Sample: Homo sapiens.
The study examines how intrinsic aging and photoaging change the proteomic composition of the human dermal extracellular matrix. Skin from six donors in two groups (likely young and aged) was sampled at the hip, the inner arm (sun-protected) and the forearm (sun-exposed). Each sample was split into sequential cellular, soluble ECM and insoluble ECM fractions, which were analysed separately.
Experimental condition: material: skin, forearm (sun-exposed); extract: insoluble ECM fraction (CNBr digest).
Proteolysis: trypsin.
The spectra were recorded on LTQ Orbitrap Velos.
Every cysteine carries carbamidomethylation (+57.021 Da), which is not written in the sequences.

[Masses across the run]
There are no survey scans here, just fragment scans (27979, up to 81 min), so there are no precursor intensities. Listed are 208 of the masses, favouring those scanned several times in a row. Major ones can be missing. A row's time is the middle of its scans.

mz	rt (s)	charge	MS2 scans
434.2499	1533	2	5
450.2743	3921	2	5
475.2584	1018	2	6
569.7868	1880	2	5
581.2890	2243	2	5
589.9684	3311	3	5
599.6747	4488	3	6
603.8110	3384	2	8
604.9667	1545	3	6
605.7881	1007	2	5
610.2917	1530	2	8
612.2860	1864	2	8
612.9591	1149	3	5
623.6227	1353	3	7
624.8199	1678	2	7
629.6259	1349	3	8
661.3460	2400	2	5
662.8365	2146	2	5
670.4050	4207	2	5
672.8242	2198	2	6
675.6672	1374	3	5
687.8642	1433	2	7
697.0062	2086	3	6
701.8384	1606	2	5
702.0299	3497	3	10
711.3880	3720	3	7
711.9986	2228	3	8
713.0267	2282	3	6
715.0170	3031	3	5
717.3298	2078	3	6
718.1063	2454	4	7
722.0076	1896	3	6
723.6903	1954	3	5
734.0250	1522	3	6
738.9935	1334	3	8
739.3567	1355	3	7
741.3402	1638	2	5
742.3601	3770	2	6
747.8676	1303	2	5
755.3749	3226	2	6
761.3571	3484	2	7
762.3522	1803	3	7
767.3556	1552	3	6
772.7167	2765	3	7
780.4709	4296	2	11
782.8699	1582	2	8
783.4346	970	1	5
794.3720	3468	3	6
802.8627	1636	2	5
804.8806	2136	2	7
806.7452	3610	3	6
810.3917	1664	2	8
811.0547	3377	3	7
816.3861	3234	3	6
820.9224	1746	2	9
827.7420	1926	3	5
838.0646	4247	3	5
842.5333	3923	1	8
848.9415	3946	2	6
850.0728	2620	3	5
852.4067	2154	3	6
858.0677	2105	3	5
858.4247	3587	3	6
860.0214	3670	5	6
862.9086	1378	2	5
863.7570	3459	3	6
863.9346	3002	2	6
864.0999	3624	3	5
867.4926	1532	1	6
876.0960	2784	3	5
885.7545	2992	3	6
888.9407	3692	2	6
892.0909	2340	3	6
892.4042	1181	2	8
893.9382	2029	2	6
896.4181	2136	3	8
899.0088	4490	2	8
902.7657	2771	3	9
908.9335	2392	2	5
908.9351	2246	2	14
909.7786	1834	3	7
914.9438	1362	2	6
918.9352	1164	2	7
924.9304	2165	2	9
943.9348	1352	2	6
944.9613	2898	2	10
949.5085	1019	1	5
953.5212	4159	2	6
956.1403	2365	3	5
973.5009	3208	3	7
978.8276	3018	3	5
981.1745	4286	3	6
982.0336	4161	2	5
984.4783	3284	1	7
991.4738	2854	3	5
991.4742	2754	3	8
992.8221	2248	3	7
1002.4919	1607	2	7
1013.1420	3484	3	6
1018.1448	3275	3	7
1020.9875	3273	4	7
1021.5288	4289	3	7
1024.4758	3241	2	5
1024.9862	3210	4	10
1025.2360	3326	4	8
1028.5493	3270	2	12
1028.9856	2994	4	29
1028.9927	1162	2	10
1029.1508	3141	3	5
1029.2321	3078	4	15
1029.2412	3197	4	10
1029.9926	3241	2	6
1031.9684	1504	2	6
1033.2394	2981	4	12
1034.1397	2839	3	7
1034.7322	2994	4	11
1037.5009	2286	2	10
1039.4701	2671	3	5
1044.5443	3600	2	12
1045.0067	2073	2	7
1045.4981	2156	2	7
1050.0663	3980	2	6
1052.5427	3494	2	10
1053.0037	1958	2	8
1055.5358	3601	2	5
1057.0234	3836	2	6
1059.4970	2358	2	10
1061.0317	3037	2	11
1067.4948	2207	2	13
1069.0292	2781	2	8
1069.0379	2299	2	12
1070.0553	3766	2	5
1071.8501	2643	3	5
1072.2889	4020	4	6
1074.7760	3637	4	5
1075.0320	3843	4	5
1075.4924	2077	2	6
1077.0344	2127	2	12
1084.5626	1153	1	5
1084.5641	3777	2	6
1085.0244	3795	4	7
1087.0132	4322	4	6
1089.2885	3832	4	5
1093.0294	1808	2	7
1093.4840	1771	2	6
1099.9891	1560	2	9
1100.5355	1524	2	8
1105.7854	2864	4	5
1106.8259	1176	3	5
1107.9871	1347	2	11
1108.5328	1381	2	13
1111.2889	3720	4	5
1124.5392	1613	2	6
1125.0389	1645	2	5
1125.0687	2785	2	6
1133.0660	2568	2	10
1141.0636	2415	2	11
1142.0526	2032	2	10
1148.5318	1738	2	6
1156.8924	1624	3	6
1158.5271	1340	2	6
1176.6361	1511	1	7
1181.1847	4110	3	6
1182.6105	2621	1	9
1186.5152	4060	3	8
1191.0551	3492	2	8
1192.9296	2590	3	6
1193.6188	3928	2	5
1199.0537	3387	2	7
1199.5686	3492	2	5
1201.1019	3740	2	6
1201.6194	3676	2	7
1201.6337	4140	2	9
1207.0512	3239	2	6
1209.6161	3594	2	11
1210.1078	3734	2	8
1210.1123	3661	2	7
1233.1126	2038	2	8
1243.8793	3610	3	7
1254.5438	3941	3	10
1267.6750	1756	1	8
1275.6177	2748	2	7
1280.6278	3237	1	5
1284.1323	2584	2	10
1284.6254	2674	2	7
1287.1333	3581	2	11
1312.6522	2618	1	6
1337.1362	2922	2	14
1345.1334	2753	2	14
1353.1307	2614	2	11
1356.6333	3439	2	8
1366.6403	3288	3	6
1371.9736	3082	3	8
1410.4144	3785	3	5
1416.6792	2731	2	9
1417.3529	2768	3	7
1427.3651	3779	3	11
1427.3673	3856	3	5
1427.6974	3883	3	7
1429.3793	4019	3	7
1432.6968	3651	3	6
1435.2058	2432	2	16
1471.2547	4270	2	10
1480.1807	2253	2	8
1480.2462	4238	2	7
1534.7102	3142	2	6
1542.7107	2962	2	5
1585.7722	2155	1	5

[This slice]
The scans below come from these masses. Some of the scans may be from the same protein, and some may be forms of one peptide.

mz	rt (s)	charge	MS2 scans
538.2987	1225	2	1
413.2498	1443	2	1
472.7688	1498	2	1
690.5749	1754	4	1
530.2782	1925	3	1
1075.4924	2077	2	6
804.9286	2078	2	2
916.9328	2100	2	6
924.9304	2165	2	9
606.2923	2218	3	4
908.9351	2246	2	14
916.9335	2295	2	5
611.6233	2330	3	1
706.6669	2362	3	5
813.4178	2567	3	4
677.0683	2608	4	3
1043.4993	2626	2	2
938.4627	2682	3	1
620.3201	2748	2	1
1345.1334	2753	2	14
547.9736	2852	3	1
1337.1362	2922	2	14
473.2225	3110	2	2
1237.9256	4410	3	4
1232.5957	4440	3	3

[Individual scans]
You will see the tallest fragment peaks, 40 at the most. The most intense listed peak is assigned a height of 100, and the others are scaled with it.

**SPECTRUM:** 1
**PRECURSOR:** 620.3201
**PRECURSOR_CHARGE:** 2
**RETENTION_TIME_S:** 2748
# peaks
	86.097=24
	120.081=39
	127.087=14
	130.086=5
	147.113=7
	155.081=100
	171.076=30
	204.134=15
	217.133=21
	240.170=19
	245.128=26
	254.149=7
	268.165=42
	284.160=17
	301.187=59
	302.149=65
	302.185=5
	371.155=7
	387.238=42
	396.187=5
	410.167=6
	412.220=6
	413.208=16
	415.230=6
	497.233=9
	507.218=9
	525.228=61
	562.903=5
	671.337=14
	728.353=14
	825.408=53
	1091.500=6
Interpreted peaks:
y1 147.113
y2 204.134
y3 301.187
y7 671.337
y8 728.353
y9 825.408
y9 2+ 413.208
b2 245.128
b3 302.149
b4 415.230
y1-NH3 130.086
y3-NH3 284.160
y4-H2O 412.220
a2 217.133
a4 387.238
int. PG-CO 127.087
int. PG 155.081
int. PGL 268.165
int. PSGE 371.155
int. PGPSG 396.187
int. PGPSGE 525.228
immonium L/I 86.097
immonium F 120.081
Best hit: FPGLPGPSGEPGK
Probability: 0.99

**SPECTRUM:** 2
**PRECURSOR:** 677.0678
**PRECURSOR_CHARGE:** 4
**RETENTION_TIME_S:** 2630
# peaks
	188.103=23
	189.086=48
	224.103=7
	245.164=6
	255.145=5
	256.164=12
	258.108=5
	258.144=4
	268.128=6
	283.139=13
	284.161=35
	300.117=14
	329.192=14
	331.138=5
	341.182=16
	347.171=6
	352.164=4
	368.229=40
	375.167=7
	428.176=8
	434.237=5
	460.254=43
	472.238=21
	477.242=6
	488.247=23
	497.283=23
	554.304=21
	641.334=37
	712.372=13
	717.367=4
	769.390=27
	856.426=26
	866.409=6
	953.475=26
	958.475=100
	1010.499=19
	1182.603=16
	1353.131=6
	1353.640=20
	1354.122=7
Interpreted peaks:
y3 329.192
y5 497.283
y6 554.304
y7 641.334
y8 712.372
y9 769.390
y10 856.426
y11 953.475
y11 2+ 477.242
y12 1010.499
y2-NH3 255.145
b4-H2O 331.138
parent 2+ 1353.131
int. P(ox)GS 258.108
int. SGL 258.144
int. GPP(ox) 268.128
int. QGP 283.139
int. P(ox)GE 300.117
int. P(ox)GEQ 428.176
Best hit: GFSGLQGPP(ox)GPP(ox)GSP(ox)GEQGPSGASGPAGPR
Probability: 0.30

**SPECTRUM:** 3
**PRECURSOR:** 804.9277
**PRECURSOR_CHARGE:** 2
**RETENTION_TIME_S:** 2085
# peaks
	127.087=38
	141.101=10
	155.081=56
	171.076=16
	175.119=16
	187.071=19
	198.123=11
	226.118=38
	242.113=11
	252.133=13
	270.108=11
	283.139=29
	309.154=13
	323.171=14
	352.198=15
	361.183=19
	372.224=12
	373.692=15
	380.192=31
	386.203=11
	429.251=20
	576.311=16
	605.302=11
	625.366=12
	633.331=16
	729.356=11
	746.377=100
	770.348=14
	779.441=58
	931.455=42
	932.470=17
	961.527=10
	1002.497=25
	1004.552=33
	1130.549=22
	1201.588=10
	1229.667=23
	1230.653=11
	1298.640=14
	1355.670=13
Interpreted peaks:
y4 372.224
y5 429.251
y7 625.366
y9 779.441
y12 1004.552
y15 1229.667
b2 155.081
b3 252.133
b4 309.154
b5 380.192
b8 605.302
a2 127.087
a5 352.198
int. PGA 226.118
int. GAPG 283.139
int. PPGA 323.171
Best hit: GPPGAPGAPGAPGPVGPAGK
Probability: 0.90

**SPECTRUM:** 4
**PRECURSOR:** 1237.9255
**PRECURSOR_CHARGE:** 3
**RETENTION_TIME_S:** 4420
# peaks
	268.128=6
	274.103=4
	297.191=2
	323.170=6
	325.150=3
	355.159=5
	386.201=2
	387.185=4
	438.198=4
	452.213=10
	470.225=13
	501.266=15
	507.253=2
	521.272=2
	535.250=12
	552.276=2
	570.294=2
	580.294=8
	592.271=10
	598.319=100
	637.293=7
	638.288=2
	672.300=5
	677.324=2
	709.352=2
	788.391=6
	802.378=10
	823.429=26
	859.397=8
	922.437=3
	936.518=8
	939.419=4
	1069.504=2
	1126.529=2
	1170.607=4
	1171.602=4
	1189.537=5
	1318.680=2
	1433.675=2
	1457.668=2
Interpreted peaks:
y4 501.266
y5 598.319
y7 823.429
y8 936.518
y10 1170.607
b3 274.103
b11 922.437
b14 1189.537
y3-H2O 386.201
y3-NH3 387.185
y6-NH3 709.352
b8-H2O 637.293
int. GPP(ox) 268.128
int. PQP 323.170
int. GPP(ox)G 325.150
int. PQE 355.159
int. P(ox)GP(ox)PG 438.198
int. PPQE 452.213
int. PGPPSA 507.253
int. PVGPP(ox)G 521.272
int. PP(ox)GP(ox)PG 535.250
int. PQPPQE 677.324
y10 13C 1171.602
Best hit: TGDAGPVGPP(ox)GP(ox)PGP(ox)P(ox)GPPGPPSAGFDFSFLPQPPQEK
Probability: 0.10
Runners-up: TGDAGPVGP(ox)PGPP(ox)GP(ox)P(ox)GPPGPPSAGFDFSFLPQPPQEK - 0.10; TGDAGPVGP(ox)PGP(ox)PGPP(ox)GPP(ox)GPPSAGFDFSFLPQPPQEK - 0.10
Localization is not certain.

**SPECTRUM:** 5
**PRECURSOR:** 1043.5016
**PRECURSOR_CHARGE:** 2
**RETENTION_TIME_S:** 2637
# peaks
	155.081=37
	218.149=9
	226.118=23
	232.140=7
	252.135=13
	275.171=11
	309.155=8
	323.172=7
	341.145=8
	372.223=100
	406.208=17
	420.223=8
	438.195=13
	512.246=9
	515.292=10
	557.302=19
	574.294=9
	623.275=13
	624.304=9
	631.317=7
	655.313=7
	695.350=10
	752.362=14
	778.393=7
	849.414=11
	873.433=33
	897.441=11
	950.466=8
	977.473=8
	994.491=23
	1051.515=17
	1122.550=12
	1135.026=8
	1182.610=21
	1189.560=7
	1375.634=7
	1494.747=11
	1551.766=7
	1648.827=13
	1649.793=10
Interpreted peaks:
y2 218.149
y3 275.171
y4 372.223
y6 557.302
y10 897.441
y11 994.491
y12 1051.515
y13 1122.550
y18 1551.766
y20 2+ 873.433
y22 2+ 950.466
b4 341.145
b5 438.195
b14 1189.560
y11-NH3 977.473
int. PG 155.081
int. QP 226.118
int. PGP 252.135
int. GPPG 309.155
int. PGPA 323.172
int. PGPPG 406.208
int. PPGPA 420.223
Best hit: GEPGPPGPAGFAGPPGADGQPGAK
Probability: 0.99

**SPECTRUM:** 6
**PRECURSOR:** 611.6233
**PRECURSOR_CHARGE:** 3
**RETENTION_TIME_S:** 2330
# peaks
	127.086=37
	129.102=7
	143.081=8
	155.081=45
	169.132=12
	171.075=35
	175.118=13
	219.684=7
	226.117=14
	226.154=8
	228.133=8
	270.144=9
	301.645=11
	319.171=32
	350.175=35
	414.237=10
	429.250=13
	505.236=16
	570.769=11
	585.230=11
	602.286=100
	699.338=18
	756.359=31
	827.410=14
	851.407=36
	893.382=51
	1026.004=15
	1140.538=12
Interpreted peaks:
y1 175.118
y3 319.171
y5 505.236
y6 602.286
y6 2+ 301.645
y7 699.338
y7 2+ 350.175
y8 756.359
b2 155.081
b10 893.382
a2 127.086
int. P(ox)G-CO 143.081
int. P(ox)G 171.075
int. AGP 226.117
Best hit: GPP(ox)GPM(ox)GPP(ox)GLAGPPGESGR
Probability: 0.15
Runners-up: GP(ox)P(ox)GPMGPP(ox)GLAGPPGESGR - 0.15; GPP(ox)GPMGP(ox)P(ox)GLAGPPGESGR - 0.10; GPP(ox)GP(ox)MGPP(ox)GLAGPPGESGR - 0.10
Localization is not certain.

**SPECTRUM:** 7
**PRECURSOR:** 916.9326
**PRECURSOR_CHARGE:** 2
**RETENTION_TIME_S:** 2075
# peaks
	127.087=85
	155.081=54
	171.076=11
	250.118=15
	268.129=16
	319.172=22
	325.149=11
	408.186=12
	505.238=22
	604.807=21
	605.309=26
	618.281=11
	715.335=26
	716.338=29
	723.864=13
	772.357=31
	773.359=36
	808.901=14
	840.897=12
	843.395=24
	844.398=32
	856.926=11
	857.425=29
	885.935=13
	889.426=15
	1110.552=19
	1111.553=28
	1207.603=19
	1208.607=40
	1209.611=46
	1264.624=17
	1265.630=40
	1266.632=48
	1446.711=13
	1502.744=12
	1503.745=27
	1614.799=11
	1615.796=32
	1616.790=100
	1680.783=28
Interpreted peaks:
y3 319.172
y5 505.238
y6 618.281
y7 715.335
y8 772.357
y9 843.395
y12 1110.552
y13 1207.603
y14 1264.624
b2 155.081
b3 268.129
b4 325.149
b3-H2O 250.118
a2 127.087
Best hit: GPP(ox)GPM(ox)GPPGLAGPP(ox)GESGR
Probability: 0.55
Runners-up: GPP(ox)GP(ox)MGPPGLAGPP(ox)GESGR - 0.15
Localization is not certain.

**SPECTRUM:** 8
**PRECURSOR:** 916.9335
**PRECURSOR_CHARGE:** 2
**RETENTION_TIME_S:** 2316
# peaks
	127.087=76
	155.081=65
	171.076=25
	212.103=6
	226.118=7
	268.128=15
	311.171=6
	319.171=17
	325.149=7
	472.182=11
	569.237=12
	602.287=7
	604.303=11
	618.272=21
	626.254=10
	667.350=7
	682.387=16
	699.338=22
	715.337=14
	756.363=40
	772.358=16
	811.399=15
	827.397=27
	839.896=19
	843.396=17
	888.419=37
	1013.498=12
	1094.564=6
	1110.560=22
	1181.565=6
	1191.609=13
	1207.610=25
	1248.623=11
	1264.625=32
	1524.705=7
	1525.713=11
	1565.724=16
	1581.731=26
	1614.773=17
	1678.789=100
Interpreted peaks:
y3 319.171
y6 618.272
y7 715.337
y8 772.358
y9 843.396
y11 1013.498
y12 1110.560
y13 1207.610
y13 2+ 604.303
y14 1264.625
y17 1565.724
y18 1678.789
y18 2+ 839.896
y19 2+ 888.419
b2 155.081
b3 268.128
b4 325.149
b6 569.237
b7 626.254
y18-CH4SO 1614.773
b9-CH4SO 756.363
a2 127.087
int. P(ox)G 171.076
int. AGP 226.118
int. P(ox)GPM(ox)G 472.182
Best hit: GPP(ox)GPM(ox)GPPGLAGPP(ox)GESGR
Probability: 0.25
Runners-up: GPP(ox)GPM(ox)GPP(ox)GLAGPPGESGR - 0.25; GPP(ox)GPM(ox)GPPGLAGP(ox)PGESGR - 0.10; GPP(ox)GP(ox)MGPPGLAGPP(ox)GESGR - 0.05
Localization is not certain.

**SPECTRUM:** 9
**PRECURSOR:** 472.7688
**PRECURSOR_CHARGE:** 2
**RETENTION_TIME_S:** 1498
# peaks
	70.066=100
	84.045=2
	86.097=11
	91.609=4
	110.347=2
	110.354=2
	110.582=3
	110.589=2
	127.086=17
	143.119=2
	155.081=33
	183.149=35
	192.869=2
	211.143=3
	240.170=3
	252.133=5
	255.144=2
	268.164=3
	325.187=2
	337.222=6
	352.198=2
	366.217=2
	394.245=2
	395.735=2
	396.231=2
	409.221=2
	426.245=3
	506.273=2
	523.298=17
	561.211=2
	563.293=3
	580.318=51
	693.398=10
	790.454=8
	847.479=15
Interpreted peaks:
y4 426.245
y5 523.298
y6 580.318
y7 693.398
y8 790.454
y8 2+ 395.735
y9 847.479
b2 155.081
b3 252.133
y2-NH3 255.144
y4-NH3 409.221
y5-NH3 506.273
y6-NH3 563.293
a2 127.086
int. PI-CO 183.149
int. PI 211.143
int. GPI 268.164
int. GPIG 325.187
immonium P 70.066
immonium L/I 86.097
Best hit: PGPIGPPGPR
Probability: 0.99

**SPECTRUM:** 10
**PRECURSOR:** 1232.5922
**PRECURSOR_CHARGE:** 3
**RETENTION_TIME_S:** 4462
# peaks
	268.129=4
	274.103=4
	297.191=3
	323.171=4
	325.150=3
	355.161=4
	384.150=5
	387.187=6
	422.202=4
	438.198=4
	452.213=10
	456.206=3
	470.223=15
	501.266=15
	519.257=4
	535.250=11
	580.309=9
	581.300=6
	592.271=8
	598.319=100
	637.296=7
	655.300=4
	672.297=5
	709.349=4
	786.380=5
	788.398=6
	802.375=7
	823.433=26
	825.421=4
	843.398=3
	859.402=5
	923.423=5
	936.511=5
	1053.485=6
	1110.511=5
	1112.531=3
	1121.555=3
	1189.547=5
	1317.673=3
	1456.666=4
Interpreted peaks:
y4 501.266
y5 598.319
y7 823.433
y8 936.511
y11 1317.673
b3 274.103
b8 655.300
b14 1189.547
b17 1456.666
y3-NH3 387.187
y5-H2O 580.309
y5-NH3 581.300
y6-NH3 709.349
b5-H2O 384.150
b8-H2O 637.296
int. GPP(ox) 268.129
int. PQP 323.171
int. GPP(ox)G 325.150
int. PQE 355.161
int. PGP(ox)PG 422.202
int. P(ox)GP(ox)PG 438.198
int. PPQE 452.213
int. PGP(ox)PGP 519.257
int. PP(ox)GP(ox)PG 535.250
Best hit: TGDAGPVGPP(ox)GP(ox)PGP(ox)PGPPGPPSAGFDFSFLPQPPQEK
Probability: 0.05
Runners-up: TGDAGPVGPPGP(ox)P(ox)GP(ox)PGPPGPPSAGFDFSFLPQPPQEK - 0.05; TGDAGPVGP(ox)P(ox)GPPGP(ox)PGPPGPPSAGFDFSFLPQPPQEK - 0.05; TGDAGPVGP(ox)PGPP(ox)GP(ox)PGPPGPPSAGFDFSFLPQPPQEK - 0.05
Localization is not certain.

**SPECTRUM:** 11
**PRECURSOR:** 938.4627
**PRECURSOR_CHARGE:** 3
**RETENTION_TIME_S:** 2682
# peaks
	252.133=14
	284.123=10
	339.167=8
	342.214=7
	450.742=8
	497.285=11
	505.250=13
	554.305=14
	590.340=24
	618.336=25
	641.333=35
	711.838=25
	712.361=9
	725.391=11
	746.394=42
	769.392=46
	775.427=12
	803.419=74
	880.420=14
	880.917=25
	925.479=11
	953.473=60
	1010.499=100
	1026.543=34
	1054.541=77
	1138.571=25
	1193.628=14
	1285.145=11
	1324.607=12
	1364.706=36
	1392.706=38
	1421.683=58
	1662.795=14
Interpreted peaks:
y5 497.285
y6 554.305
y7 641.333
y8 712.361
y9 769.392
y11 953.473
y12 1010.499
y13 1138.571
y15 1324.607
y16 1421.683
y19 1662.795
y20 2+ 880.420
b5 505.250
b6 618.336
b7 746.394
b8 803.419
b9 2+ 450.742
b11 1054.541
b15 1392.706
a6 590.340
a11 1026.543
a15 1364.706
int. GPP 252.133
int. PGE 284.123
int. PPGS 339.167
y20 2+ 13C 880.917
Best hit: RGFSGLQGPPGPPGSPGEQGPSGASGPAGPR
Probability: 0.99

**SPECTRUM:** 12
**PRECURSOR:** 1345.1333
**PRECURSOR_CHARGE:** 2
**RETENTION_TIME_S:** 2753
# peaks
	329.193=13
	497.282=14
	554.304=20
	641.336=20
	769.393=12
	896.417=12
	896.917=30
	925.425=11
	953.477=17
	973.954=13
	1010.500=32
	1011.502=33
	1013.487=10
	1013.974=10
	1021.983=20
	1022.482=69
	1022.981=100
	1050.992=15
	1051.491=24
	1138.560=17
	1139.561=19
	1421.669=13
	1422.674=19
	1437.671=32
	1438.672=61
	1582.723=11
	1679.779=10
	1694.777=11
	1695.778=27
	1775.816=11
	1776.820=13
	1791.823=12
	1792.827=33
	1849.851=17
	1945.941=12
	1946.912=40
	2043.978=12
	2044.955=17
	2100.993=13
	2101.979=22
Interpreted peaks:
y3 329.193
y5 497.282
y6 554.304
y7 641.336
y9 769.393
y11 953.477
y12 1010.500
y13 1138.560
y16 1437.671
y19 1694.777
y20 1791.823
y20 2+ 896.417
y23 2+ 1021.983
b16 1422.674
b18 1679.779
y12 13C 1011.502
y13 13C 1139.561
Best hit: GFSGLQGPPGPP(ox)GSP(ox)GEQGPSGASGPAGPR
Probability: 0.40

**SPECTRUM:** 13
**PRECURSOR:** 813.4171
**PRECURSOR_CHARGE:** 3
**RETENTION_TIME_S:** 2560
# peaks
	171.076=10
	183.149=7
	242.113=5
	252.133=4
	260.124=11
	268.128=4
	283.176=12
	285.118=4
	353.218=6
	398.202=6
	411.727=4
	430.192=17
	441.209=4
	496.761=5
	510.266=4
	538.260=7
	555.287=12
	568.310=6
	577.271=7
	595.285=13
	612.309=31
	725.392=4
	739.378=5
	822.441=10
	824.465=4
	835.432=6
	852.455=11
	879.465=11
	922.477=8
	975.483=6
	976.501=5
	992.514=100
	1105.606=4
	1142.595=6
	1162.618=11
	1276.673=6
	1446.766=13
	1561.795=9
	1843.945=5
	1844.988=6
Interpreted peaks:
y5 555.287
y6 612.309
y7 725.392
y8 822.441
y8 2+ 411.727
y9 879.465
y10 992.514
y10 2+ 496.761
y11 1105.606
y12 1162.618
y13 1276.673
y15 1446.766
y16 1561.795
y19 1843.945
y19 2+ 922.477
y25 2+ 1142.595
b3 252.133
b8 595.285
y4-NH3 441.209
y5-NH3 538.260
y10-NH3 975.483
b8-H2O 577.271
int. P(ox)G 171.076
int. PGS 242.113
int. P(ox)GP 268.128
int. PGK 283.176
int. PGKD 398.202
int. PGKDGL 568.310
Best hit: GPPGSAGAPGKDGLNGLP(ox)GPIGPP(ox)GP(ox)R
Probability: 0.55
Runners-up: GPPGSAGAPGKDGLNGLP(ox)GPIGP(ox)P(ox)GPR - 0.20
Localization is not certain.

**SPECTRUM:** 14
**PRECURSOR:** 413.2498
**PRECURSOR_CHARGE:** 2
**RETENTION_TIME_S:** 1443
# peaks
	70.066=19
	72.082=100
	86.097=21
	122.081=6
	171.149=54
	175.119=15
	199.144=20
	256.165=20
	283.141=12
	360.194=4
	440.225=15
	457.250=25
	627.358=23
Interpreted peaks:
y1 175.119
y3 360.194
y4 457.250
y6 627.358
b2 199.144
b3 256.165
y4-NH3 440.225
a2 171.149
int. PGQ 283.141
immonium P 70.066
immonium V 72.082
immonium L/I 86.097
Best hit: VVGLPGQR
Probability: 0.99

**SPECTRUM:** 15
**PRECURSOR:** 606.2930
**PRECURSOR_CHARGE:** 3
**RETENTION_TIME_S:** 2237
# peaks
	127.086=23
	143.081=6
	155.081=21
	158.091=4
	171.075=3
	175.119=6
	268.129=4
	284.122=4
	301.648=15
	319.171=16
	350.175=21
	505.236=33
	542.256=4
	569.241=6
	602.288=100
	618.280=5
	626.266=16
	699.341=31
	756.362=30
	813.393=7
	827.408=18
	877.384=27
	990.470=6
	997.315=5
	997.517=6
Interpreted peaks:
y1 175.119
y3 319.171
y5 505.236
y6 602.288
y6 2+ 301.648
y7 699.341
y7 2+ 350.175
y8 756.362
y9 827.408
b2 155.081
b3 268.129
b6 569.241
b7 626.266
b10 877.384
b11 990.470
y1-NH3 158.091
b10-CH4SO 813.393
a2 127.086
int. P(ox)G-CO 143.081
int. P(ox)G 171.075
int. PGE 284.122
Best hit: GPP(ox)GPM(ox)GPPGLAGPPGESGR
Probability: 0.30
Runners-up: GPP(ox)GPMGPP(ox)GLAGPPGESGR - 0.20; GPP(ox)GP(ox)MGPPGLAGPPGESGR - 0.15
Localization is not certain.

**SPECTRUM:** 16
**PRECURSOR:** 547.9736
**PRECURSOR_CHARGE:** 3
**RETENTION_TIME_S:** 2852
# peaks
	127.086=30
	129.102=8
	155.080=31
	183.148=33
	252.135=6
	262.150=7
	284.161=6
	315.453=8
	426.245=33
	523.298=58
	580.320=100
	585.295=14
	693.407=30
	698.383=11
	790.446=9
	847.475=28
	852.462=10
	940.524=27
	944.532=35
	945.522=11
Compared with scan 9, the neutral mass is about 697.38 Da heavier. The peaks in common include scan 9's y4, y5, y6, y7, y8 and y9. Shifted by that mass: scan 9's b2 to 852.462 (b9 here).
Interpreted peaks:
y4 426.245
y5 523.298
y5 2+ 262.150
y6 580.320
y7 693.407
y8 790.446
y9 847.475
y10 944.532
b6 585.295
b7 698.383
b9 852.462
int. PG-CO 127.086
int. PG 155.080
int. PGP 252.135
Best hit: KDGLNGLPGPIGPPGPR
Probability: 0.99

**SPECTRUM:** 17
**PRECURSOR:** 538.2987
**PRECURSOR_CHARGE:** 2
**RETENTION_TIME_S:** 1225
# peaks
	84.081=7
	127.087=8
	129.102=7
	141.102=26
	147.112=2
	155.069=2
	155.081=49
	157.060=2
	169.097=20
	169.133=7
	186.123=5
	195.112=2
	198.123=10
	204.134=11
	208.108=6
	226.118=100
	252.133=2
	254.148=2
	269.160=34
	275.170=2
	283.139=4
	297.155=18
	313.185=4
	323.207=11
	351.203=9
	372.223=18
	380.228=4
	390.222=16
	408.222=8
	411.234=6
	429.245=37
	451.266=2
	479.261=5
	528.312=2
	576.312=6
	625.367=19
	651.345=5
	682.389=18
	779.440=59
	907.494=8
Relative to scan 3, the neutral mass is about 533.26 Da lighter. Recurring here: scan 3's y4, y5, y7 and y9.
Interpreted peaks:
y1 147.112
y2 204.134
y3 275.170
y4 372.223
y5 429.245
y6 528.312
y7 625.367
y7 2+ 313.185
y8 682.389
y9 779.440
y9 2+ 390.222
y11 907.494
b2 169.097
b3 226.118
b4 297.155
y1-H2O 129.102
y2-H2O 186.123
b3-H2O 208.108
a2 141.102
a3 198.123
a4 269.160
int. PG-CO 127.087
int. PG 155.081
int. PGP 252.133
int. GPV 254.148
int. GAPG 283.139
int. PGPV 351.203
int. PGPVG 408.222
int. PVGPAG 479.261
immonium K-NH3 84.081
Best hit: APGAPGPVGPAGK
Probability: 0.99

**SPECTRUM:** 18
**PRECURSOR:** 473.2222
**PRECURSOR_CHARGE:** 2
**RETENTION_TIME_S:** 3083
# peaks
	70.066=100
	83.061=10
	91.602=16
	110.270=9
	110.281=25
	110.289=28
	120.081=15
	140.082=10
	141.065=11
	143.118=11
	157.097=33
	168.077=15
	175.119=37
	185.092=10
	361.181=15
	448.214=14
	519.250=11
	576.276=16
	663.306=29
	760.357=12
Interpreted peaks:
y1 175.119
y3 361.181
y4 448.214
y5 519.250
y6 576.276
y7 663.306
y8 760.357
b2-H2O 168.077
int. PS-CO 157.097
int. PS 185.092
immonium P 70.066
Best hit: QGPSGASGER
Probability: 0.99

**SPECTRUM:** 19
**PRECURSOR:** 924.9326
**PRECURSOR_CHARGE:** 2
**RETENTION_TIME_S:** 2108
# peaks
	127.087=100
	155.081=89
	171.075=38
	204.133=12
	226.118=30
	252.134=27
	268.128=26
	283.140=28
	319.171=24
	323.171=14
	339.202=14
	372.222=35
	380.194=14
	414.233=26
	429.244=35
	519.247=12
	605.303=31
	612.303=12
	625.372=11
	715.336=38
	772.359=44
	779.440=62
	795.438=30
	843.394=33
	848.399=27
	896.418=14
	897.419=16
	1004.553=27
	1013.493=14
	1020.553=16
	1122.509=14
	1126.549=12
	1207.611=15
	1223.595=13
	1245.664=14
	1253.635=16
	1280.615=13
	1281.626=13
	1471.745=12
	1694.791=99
Interpreted peaks:
y3 319.171
y7 715.336
y8 772.359
y9 843.394
y11 1013.493
y12 1126.549
y13 1223.595
y13 2+ 612.303
y14 1280.615
y18 1694.791
y19 2+ 896.418
b2 155.081
b3 268.128
a2 127.087
int. P(ox)G 171.075
int. AGP 226.118
int. LAGP 339.202
y14 13C 1281.626
Best hit: GPP(ox)GPM(ox)GPP(ox)GLAGPP(ox)GESGR
Probability: 0.50
Runners-up: GPP(ox)GP(ox)MGPP(ox)GLAGPP(ox)GESGR - 0.15
Localization is not certain.

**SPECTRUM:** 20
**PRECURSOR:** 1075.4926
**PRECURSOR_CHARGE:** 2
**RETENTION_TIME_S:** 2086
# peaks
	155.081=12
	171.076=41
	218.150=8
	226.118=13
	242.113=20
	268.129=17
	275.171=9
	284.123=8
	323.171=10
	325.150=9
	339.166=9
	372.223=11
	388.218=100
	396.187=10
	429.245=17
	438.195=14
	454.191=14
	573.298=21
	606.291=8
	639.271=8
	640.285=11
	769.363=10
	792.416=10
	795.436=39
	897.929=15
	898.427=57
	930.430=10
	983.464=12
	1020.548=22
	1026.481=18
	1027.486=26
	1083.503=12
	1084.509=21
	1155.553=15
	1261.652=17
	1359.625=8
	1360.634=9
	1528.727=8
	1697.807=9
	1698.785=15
Interpreted peaks:
y2 218.150
y3 275.171
y4 388.218
y6 573.298
y11 1026.481
y12 1083.503
b5 454.191
int. GPA 226.118
int. P(ox)GA 242.113
int. P(ox)GP 268.129
int. GPP(ox)G 325.150
int. P(ox)GPA 339.166
int. P(ox)GPAG 396.187
int. P(ox)GPP(ox)G 438.195
Best hit: GEP(ox)GPP(ox)GPAGFAGPP(ox)GADGQP(ox)GAK
Probability: 0.20
Runners-up: GEPGP(ox)P(ox)GPAGFAGPP(ox)GADGQP(ox)GAK - 0.05; GEPGPP(ox)GP(ox)AGFAGPP(ox)GADGQP(ox)GAK - 0.05
Localization is not certain.

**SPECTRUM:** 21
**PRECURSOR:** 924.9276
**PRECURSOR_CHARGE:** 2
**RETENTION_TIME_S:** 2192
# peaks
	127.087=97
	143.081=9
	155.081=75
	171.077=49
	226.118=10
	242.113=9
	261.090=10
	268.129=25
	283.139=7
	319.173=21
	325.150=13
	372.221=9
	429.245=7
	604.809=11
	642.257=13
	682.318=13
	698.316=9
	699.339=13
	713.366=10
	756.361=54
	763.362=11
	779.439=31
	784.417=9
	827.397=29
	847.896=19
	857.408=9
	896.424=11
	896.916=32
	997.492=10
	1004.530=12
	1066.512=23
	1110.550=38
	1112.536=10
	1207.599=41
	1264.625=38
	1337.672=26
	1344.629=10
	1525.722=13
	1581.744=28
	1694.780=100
Interpreted peaks:
y3 319.173
y7 699.339
y8 756.361
y9 827.397
y11 997.492
y12 1110.550
y13 1207.599
y14 1264.625
y17 1581.744
y18 1694.780
y18 2+ 847.896
y19 2+ 896.424
b2 155.081
b3 268.129
b4 325.150
b7 642.257
b15 1344.629
y7-NH3 682.318
a2 127.087
int. P(ox)G-CO 143.081
int. P(ox)G 171.077
int. AGP 226.118
int. P(ox)M(ox) 261.090
Best hit: GPP(ox)GP(ox)M(ox)GPP(ox)GLAGPPGESGR
Probability: 0.90

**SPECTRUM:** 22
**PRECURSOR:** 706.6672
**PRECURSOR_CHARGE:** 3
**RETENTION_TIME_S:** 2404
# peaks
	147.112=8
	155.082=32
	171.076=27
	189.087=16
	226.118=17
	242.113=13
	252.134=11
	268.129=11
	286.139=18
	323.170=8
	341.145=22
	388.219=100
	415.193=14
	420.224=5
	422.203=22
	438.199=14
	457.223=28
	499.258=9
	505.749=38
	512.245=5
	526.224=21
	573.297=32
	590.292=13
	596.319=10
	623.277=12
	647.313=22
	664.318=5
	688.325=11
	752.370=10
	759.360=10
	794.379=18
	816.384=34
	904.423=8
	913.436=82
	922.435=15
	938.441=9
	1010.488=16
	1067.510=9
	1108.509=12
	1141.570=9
Interpreted peaks:
y1 147.112
y4 388.219
y6 573.297
y7 688.325
y8 759.360
y9 816.384
y10 913.436
y10 2+ 457.223
y11 1010.488
y11 2+ 505.749
y12 1067.510
b4 341.145
b5 438.199
b13 1108.509
int. PG 155.082
int. P(ox)G 171.076
int. GPA 226.118
int. QP(ox) 242.113
int. PGP 252.134
int. GPP(ox) 268.129
int. AGPP 323.170
int. PGPP(ox)G 422.203
int. PGADGQ 526.224
Best hit: GEPGPP(ox)GPAGFAGPPGADGQP(ox)GAK
Probability: 0.35

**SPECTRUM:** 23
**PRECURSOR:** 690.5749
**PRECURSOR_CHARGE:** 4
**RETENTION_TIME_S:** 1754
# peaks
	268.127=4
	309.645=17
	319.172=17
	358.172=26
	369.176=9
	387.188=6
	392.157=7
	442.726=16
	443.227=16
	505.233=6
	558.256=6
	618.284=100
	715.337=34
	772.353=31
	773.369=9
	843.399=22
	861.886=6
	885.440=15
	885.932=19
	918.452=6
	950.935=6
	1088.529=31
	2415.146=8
Interpreted peaks: no ion series assigned
Best hit: no reliable match

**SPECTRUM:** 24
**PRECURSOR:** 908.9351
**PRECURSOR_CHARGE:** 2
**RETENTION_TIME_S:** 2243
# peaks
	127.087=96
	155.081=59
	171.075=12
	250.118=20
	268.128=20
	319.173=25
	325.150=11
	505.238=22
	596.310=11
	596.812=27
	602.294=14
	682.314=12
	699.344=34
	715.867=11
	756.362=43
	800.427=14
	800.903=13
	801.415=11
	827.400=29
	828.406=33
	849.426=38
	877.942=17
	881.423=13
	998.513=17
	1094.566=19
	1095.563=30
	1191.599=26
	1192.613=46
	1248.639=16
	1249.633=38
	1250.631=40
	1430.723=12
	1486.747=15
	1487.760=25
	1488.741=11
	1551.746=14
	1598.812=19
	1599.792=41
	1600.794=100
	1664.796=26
Compared with scan 21, this peptide measures about 31.98 Da lighter. Shared peaks include that scan's b2, b3, b4, y3, y7, y8 and y9.
Interpreted peaks:
y3 319.173
y5 505.238
y6 602.294
y7 699.344
y8 756.362
y9 827.400
y12 1094.566
y13 1191.599
y13 2+ 596.310
y14 1248.639
b2 155.081
b3 268.128
b4 325.150
y7-NH3 682.314
b3-H2O 250.118
a2 127.087
int. P(ox)G 171.075
Best hit: GPP(ox)GPM(ox)GPPGLAGPPGESGR
Probability: 0.55
Runners-up: GPP(ox)GP(ox)MGPPGLAGPPGESGR - 0.15
Localization is not certain.

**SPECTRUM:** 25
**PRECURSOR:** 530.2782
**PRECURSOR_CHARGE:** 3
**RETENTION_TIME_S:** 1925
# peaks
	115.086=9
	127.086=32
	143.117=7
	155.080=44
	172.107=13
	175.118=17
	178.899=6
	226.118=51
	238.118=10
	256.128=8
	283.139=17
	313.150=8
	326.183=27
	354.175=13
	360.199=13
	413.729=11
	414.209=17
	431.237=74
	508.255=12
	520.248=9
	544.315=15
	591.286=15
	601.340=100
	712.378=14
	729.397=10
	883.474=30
Interpreted peaks:
y1 175.118
y3 360.199
y4 431.237
y5 544.315
y6 601.340
y7 729.397
y8 2+ 413.729
y9 883.474
b2 155.080
b3 226.118
b4 283.139
b5 354.175
b7 508.255
y4-NH3 414.209
y7-NH3 712.378
b8-H2O 591.286
a2 127.086
a5 326.183
int. PGT-H2O 238.118
int. PGT 256.128
int. GTPG 313.150
Best hit: GPAGAPGTPGPQGIAGQR
Probability: 0.99

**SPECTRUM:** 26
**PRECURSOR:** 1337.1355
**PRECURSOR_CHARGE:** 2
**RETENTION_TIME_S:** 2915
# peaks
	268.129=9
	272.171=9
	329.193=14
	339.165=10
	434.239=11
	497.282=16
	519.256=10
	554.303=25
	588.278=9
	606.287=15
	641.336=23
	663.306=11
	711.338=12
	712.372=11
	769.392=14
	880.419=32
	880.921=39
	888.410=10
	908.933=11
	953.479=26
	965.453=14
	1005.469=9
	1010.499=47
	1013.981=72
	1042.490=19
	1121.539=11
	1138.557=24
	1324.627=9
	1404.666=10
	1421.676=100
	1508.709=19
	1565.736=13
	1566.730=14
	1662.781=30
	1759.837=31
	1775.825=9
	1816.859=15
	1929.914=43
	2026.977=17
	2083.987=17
Interpreted peaks: no ion series assigned
Best hit: not identified

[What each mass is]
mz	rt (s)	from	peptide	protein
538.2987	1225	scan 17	APGAPGPVGPAGK	COL1A1
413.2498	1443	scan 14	VVGLPGQR	COL1A1
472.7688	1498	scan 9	PGPIGPPGPR	COL1A1 (or a close relative)
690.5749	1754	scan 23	no label	-
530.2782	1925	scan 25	GPAGAPGTPGPQGIAGQR	COL1A1
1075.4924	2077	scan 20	GEP(ox)GPP(ox)GPAGFAGPP(ox)GADGQP(ox)GAK (only a guess)	COL1A1, if the peptide is right
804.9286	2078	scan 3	GPPGAPGAPGAPGPVGPAGK	COL1A1
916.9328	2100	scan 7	GPP(ox)GPM(ox)GPPGLAGPP(ox)GESGR (uncertain)	COL1A1, if the peptide is right
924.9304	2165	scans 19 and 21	GPP(ox)GP(ox)M(ox)GPP(ox)GLAGPPGESGR	COL1A1
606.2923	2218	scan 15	GPP(ox)GPM(ox)GPPGLAGPPGESGR (only a guess)	COL1A1, if the peptide is right
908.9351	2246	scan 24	GPP(ox)GPM(ox)GPPGLAGPPGESGR (uncertain)	COL1A1, if the peptide is right
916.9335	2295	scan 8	GPP(ox)GPM(ox)GPPGLAGPP(ox)GESGR (only a guess)	COL1A1, if the peptide is right
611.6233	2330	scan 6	GPP(ox)GPM(ox)GPP(ox)GLAGPPGESGR (only a guess)	COL1A1, if the peptide is right
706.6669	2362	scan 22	GEPGPP(ox)GPAGFAGPPGADGQP(ox)GAK (only a guess)	COL1A1, if the peptide is right
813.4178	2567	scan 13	GPPGSAGAPGKDGLNGLP(ox)GPIGPP(ox)GP(ox)R (uncertain)	COL1A1, if the peptide is right
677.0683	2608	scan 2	GFSGLQGPP(ox)GPP(ox)GSP(ox)GEQGPSGASGPAGPR (only a guess)	COL1A1, if the peptide is right
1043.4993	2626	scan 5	GEPGPPGPAGFAGPPGADGQPGAK	COL1A1
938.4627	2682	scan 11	RGFSGLQGPPGPPGSPGEQGPSGASGPAGPR	COL1A1
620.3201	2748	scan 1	FPGLPGPSGEPGK	COL1A1 (or a close relative)
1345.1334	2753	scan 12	GFSGLQGPPGPP(ox)GSP(ox)GEQGPSGASGPAGPR (only a guess)	COL1A1, if the peptide is right
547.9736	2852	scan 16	KDGLNGLPGPIGPPGPR	COL1A1
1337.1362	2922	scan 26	no label	-
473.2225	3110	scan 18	QGPSGASGER	COL1A1
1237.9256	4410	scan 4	TGDAGPVGPP(ox)GP(ox)PGP(ox)P(ox)GPPGPPSAGFDFSFLPQPPQEK (only a guess)	COL1A1, if the peptide is right
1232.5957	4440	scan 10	TGDAGPVGPP(ox)GP(ox)PGP(ox)PGPPGPPSAGFDFSFLPQPPQEK (only a guess)	COL1A1, if the peptide is right

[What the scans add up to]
- Scans 1, 3, 5, 9, 11, 14, 16, 17, 18, 21 and 25: 11 peptides of Collagen alpha-1(I) chain (COL1A1, P02452). These scans cover residues 803-826, 941-958, 960-967, 972-1014, 1043-1062, 1111-1141 and 1152-1168 of its 1464 residues. 2 of the peptides could also come from a close relative. Scans 2, 4, 6, 7, 8, 10, 12, 13, 15, 19, 20, 22 and 24 may belong here too.